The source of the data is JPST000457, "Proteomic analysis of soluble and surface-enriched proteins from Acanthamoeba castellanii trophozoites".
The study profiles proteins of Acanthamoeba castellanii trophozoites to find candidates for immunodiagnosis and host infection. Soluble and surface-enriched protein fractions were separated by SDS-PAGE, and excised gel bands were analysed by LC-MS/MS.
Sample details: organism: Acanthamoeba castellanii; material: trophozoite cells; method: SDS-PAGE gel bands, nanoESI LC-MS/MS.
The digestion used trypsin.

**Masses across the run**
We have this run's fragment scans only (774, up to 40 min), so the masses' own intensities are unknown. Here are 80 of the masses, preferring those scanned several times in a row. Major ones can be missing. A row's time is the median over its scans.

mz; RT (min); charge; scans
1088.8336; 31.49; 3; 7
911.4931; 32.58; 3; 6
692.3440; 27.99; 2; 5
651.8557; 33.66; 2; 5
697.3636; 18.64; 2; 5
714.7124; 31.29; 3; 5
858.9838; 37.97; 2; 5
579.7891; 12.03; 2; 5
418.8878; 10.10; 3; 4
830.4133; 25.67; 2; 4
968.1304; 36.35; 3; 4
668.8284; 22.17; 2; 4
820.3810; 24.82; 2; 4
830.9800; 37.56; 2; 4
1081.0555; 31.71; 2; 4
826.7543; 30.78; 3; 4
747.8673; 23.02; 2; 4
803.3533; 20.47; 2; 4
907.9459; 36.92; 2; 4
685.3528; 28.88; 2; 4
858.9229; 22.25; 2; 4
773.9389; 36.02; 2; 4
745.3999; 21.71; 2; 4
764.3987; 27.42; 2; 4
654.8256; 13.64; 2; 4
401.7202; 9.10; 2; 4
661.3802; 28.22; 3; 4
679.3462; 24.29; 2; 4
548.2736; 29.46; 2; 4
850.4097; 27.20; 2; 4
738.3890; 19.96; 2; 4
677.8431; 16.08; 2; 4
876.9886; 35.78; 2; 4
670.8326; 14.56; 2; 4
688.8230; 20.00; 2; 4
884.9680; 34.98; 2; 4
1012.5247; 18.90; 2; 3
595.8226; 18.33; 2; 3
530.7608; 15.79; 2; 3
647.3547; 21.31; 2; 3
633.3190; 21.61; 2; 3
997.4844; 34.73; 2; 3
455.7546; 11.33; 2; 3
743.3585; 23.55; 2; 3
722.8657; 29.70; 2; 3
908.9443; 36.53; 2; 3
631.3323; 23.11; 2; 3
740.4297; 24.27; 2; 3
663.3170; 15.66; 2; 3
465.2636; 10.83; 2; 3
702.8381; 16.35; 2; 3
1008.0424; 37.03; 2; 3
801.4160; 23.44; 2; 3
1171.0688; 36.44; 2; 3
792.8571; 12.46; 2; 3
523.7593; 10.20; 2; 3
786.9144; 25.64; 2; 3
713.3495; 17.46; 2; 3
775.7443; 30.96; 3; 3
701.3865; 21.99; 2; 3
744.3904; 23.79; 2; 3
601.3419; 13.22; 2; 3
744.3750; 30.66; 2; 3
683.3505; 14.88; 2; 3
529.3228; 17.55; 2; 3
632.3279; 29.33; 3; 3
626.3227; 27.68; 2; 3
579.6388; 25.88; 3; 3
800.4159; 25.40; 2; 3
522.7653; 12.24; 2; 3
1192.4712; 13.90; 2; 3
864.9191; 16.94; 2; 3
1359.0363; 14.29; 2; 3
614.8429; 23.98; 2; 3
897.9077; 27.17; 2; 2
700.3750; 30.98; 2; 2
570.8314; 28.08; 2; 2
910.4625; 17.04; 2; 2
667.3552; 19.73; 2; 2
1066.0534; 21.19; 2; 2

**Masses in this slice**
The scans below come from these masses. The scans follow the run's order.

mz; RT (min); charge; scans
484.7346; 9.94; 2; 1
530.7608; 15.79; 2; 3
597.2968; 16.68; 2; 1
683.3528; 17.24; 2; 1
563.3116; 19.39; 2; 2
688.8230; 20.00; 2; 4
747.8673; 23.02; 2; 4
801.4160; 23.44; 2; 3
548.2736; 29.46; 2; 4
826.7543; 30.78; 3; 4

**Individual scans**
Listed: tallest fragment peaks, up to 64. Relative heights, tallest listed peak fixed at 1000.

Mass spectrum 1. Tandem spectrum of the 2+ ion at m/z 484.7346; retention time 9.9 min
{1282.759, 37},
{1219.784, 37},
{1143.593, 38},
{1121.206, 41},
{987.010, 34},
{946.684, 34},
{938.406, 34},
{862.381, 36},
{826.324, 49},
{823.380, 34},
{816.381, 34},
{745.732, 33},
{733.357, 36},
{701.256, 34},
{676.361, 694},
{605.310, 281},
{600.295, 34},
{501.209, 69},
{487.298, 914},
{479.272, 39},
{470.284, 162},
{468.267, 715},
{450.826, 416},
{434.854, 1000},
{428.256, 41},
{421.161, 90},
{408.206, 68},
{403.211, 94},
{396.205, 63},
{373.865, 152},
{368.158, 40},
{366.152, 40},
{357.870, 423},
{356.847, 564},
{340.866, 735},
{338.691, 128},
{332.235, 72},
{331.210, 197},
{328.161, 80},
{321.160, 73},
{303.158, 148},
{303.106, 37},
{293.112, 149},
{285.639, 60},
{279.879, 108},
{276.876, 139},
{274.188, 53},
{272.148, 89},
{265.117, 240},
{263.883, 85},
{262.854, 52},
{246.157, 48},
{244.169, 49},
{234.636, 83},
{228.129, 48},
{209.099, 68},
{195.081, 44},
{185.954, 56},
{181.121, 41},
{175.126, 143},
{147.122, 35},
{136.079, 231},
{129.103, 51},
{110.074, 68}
Fragment annotation: none
Top candidate: not identified

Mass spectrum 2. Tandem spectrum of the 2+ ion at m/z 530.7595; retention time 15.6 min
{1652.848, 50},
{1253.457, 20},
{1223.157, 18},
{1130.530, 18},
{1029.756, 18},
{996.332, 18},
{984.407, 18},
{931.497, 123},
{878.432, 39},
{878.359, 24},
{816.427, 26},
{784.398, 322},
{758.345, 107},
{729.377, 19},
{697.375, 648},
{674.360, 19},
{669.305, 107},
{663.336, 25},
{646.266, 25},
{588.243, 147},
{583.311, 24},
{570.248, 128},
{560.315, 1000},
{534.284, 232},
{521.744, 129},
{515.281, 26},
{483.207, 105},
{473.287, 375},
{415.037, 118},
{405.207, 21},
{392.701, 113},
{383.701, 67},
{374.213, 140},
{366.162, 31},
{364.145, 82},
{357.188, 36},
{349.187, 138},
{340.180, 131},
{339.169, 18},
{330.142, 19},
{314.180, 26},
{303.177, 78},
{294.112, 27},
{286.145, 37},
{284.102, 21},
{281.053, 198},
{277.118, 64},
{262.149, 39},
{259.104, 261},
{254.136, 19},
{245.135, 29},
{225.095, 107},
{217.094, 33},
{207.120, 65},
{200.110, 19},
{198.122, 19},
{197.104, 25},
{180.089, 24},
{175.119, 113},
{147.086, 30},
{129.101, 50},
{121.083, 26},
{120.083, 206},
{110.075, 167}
Fragment annotation: 120.08 is immonium F; 175.12 is y1; 259.10 is b2-H2O; 277.12 is b2; 303.18 is y2; 340.18 is y6-H2O++; 349.19 is y6++; 357.19 is y3-NH3; 364.15 is b3; 374.21 is y3; 383.70 is y7-H2O++; 392.70 is y7++; 473.29 is y4; 483.21 is b4-H2O; 560.32 is y5; 588.24 is b5; 669.31 is b6-H2O; 697.38 is y6; 758.35 is b7; 784.40 is y7
Top candidate: (ac)-SFSHSVAQR
Certainty: 0.99

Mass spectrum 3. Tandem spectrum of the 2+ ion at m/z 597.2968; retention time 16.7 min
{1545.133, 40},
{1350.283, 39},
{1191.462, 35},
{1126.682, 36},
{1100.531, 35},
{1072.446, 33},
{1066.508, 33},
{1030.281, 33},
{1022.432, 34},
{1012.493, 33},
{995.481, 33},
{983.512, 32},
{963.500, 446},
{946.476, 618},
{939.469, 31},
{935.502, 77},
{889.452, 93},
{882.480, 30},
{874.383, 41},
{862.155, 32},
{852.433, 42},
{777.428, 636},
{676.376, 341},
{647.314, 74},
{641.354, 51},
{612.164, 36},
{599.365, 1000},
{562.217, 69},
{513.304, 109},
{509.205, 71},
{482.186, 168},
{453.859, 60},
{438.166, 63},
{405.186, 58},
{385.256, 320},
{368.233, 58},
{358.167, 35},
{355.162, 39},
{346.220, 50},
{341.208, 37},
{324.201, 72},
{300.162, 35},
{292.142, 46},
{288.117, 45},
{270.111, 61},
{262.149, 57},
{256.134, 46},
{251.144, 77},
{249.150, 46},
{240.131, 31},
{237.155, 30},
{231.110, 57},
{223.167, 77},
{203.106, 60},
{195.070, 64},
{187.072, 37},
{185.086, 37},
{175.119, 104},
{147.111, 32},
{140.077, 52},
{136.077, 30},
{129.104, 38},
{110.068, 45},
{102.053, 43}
Fragment annotation: 136.08 is immonium Y; 175.12 is y1; 187.07 is int GE; 203.11 is a2; 270.11 is b3-H2O; 288.12 is b3; 368.23 is y3-NH3; 385.26 is y3; 513.30 is y4; 676.38 is y5; 777.43 is y6; 889.45 is y7-NH3; 946.48 is y8-NH3; 963.50 is y8
Top candidate: ETGETYQPLR
Certainty: 0.90

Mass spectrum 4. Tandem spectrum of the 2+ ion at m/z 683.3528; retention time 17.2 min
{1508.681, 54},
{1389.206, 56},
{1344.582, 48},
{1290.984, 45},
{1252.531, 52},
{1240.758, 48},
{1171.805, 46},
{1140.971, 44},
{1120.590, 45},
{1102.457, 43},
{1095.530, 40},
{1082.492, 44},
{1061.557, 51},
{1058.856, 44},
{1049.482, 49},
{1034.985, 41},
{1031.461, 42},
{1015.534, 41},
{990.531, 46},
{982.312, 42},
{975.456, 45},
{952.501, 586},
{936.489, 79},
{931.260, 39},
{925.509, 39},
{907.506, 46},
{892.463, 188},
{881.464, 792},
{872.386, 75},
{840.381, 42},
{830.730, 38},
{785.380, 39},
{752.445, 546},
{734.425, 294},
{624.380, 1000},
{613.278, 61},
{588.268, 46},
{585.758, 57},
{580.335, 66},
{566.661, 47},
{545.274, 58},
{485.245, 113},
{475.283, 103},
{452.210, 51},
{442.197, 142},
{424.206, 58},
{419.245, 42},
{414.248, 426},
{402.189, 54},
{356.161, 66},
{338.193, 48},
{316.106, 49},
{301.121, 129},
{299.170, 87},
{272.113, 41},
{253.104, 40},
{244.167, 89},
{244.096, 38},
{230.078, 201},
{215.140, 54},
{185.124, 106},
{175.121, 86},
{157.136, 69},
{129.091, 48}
Fragment annotation: 157.14 is a2; 175.12 is y1; 299.17 is b3; 414.25 is y4; 485.25 is b5; 624.38 is y6; 752.45 is y7
Top candidate: AINDAEQPIPAAR
Certainty: 0.55

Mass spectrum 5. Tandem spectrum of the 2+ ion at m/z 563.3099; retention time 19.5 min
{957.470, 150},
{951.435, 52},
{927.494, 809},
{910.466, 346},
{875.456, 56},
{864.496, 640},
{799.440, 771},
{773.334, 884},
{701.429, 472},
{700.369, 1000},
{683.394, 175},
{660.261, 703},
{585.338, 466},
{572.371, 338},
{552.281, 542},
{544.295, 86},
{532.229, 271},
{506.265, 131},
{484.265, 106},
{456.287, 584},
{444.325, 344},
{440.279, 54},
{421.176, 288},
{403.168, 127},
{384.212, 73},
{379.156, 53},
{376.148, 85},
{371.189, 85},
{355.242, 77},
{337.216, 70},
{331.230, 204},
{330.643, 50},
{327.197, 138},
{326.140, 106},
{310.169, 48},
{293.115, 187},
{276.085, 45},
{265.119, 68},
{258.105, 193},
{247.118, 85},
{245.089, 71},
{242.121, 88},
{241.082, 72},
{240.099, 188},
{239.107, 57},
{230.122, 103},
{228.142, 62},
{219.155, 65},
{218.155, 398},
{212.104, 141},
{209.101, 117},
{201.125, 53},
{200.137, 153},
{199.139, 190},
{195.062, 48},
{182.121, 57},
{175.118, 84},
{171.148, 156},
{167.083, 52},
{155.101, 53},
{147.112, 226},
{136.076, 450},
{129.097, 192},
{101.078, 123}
Fragment annotation: 171.15 is a2; 175.12 is y1; 327.20 is b3; 456.29 is y4; 585.34 is y5; 700.37 is y6; 799.44 is y7; 910.47 is y8-NH3; 927.49 is y8
Top candidate: VVQVDEPALR
Certainty: 0.99

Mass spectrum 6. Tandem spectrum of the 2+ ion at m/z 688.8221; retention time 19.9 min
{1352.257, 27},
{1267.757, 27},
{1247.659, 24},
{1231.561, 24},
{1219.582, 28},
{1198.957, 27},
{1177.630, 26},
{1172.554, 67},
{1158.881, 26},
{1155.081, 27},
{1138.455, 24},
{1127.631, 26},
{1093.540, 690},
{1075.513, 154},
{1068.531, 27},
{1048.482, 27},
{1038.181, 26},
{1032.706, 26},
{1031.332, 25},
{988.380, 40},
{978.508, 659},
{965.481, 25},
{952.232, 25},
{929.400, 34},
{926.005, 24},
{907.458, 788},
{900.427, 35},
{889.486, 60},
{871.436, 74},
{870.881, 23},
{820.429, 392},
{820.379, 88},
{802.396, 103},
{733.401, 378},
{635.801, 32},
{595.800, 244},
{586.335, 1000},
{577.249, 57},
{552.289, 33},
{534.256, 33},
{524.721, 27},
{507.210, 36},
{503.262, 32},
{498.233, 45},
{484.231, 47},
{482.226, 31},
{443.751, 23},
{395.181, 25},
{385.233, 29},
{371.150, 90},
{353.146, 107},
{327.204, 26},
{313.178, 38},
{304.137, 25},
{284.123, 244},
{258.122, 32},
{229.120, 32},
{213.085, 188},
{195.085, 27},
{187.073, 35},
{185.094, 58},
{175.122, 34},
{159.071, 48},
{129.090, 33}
Fragment annotation: 175.12 is y1; 185.09 is int PS; 187.07 is b2; 284.12 is b3; 586.34 is y6; 595.80 is y12++; 733.40 is y7; 820.43 is y8; 907.46 is y9; 978.51 is y10; 1075.51 is y11-H2O; 1093.54 is y11; 1172.55 is y12-H2O
Top candidate: GEPDASSFPSGGIR
Certainty: 0.99

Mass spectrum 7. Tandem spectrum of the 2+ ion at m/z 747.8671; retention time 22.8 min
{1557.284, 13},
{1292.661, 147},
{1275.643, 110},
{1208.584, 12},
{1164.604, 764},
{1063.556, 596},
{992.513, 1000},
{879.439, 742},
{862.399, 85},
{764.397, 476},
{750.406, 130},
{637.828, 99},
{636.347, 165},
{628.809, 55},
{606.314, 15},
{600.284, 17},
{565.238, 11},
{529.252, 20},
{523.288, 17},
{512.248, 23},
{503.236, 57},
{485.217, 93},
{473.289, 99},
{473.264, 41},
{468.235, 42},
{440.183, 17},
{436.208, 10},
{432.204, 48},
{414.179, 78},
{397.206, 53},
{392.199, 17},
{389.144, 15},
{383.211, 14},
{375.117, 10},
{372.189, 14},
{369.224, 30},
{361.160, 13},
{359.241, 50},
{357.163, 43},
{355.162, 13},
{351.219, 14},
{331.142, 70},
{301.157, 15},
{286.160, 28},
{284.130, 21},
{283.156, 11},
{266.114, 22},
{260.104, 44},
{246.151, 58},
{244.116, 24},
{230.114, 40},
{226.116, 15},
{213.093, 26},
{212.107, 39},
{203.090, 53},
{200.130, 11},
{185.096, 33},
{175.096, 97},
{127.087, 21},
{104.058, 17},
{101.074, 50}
Fragment annotation: none
Top candidate: none found

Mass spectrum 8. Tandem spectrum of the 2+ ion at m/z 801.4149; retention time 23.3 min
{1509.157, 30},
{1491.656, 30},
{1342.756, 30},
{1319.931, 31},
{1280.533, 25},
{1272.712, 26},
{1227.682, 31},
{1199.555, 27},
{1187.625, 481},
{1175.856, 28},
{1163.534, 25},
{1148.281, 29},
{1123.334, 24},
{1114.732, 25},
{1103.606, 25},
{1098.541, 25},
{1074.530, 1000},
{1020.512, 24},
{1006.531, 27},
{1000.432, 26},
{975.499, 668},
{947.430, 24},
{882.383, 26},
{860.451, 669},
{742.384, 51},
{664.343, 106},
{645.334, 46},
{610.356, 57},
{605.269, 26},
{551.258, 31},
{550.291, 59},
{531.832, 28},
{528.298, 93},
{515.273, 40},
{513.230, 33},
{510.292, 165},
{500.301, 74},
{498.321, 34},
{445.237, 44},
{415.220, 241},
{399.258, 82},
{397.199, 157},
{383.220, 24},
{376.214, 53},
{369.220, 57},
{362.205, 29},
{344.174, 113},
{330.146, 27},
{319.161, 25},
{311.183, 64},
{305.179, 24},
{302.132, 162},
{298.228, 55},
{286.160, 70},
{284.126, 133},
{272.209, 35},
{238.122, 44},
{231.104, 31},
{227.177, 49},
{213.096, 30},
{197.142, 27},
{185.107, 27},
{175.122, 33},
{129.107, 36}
Fragment annotation: none
Top candidate: no peptide assigned

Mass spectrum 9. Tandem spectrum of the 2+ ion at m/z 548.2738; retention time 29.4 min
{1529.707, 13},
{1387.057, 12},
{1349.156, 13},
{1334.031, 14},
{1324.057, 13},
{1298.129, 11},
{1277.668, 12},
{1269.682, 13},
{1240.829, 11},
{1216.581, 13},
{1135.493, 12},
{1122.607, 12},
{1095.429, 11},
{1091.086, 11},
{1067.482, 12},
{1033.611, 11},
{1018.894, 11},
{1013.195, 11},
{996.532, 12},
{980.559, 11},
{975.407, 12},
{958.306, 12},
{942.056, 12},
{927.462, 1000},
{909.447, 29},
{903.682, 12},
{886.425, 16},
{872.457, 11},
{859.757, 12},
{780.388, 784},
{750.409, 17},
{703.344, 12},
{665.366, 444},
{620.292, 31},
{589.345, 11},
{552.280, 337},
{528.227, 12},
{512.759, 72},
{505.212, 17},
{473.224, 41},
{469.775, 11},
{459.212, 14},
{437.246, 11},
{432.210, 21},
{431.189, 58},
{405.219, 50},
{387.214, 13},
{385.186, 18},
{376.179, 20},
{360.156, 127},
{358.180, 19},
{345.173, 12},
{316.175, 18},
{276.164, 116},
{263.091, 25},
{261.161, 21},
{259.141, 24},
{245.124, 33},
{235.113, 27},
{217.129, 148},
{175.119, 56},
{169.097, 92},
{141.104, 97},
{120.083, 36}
Fragment annotation: none
Top candidate: no reliable match

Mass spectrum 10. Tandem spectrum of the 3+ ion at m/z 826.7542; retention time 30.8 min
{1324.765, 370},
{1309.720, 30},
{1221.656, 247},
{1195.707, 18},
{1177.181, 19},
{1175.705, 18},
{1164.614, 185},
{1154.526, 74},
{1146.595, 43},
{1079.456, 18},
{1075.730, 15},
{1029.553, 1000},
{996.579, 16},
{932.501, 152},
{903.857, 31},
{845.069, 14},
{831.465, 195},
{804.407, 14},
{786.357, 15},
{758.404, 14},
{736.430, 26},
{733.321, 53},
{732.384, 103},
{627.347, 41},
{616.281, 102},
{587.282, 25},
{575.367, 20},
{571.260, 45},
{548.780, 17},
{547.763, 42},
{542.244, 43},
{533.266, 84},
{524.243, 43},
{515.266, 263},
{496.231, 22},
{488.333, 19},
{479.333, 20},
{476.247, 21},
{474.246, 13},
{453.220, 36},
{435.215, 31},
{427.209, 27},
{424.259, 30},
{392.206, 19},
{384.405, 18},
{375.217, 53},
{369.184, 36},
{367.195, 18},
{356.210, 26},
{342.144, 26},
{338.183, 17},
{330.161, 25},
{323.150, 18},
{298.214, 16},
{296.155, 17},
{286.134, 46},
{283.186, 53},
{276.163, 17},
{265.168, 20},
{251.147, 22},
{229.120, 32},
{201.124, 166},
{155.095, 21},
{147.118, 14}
Fragment annotation: 201.12 is a2; 229.12 is b2; 338.18 is int IHS; 732.38 is y6; 831.47 is y15++; 932.50 is y8; 1029.55 is y9
Top candidate: DIGPGVYDIHSPVVPTVDEIVEK
Certainty: 0.90

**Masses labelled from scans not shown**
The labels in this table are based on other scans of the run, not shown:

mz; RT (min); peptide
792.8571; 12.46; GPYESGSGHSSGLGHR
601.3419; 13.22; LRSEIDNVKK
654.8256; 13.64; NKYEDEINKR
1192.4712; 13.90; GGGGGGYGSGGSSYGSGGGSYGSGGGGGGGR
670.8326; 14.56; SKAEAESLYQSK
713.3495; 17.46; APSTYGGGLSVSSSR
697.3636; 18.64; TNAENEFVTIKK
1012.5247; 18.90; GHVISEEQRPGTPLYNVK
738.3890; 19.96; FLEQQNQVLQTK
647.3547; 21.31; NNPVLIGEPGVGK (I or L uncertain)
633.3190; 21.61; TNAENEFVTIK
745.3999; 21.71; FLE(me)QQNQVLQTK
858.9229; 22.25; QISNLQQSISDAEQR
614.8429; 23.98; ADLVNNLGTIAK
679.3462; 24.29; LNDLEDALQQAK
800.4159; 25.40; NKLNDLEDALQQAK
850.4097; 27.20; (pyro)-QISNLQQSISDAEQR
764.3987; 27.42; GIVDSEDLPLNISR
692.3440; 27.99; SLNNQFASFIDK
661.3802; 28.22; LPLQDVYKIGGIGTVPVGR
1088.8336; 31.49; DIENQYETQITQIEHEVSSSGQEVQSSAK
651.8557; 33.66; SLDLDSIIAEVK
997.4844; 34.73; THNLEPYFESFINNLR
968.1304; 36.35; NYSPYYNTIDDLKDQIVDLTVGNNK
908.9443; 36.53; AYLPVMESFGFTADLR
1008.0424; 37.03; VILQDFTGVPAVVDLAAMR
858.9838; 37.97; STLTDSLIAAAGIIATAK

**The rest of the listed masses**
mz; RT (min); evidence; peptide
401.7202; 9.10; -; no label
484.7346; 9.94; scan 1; no label
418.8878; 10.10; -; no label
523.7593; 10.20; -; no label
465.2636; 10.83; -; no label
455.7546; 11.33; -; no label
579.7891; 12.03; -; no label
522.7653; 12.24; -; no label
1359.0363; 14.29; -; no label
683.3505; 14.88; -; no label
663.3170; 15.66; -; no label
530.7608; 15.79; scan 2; (ac)-SFSHSVAQR
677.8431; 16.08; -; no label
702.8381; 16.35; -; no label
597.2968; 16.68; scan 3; ETGETYQPLR
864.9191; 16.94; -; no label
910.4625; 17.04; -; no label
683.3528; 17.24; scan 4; AINDAEQPIPAAR (uncertain)
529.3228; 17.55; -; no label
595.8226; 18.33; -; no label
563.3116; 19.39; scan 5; VVQVDEPALR
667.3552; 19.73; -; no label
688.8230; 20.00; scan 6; GEPDASSFPSGGIR
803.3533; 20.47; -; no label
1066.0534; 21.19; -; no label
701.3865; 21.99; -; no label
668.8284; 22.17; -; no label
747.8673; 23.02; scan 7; no label
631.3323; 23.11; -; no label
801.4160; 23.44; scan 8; no label
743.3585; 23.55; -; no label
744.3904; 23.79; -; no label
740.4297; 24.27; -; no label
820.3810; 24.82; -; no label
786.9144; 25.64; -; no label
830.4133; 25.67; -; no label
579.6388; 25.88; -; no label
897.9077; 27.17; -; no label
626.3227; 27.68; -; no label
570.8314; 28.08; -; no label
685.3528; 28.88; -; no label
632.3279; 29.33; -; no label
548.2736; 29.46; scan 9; no label
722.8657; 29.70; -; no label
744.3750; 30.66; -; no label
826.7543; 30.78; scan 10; DIGPGVYDIHSPVVPTVDEIVEK
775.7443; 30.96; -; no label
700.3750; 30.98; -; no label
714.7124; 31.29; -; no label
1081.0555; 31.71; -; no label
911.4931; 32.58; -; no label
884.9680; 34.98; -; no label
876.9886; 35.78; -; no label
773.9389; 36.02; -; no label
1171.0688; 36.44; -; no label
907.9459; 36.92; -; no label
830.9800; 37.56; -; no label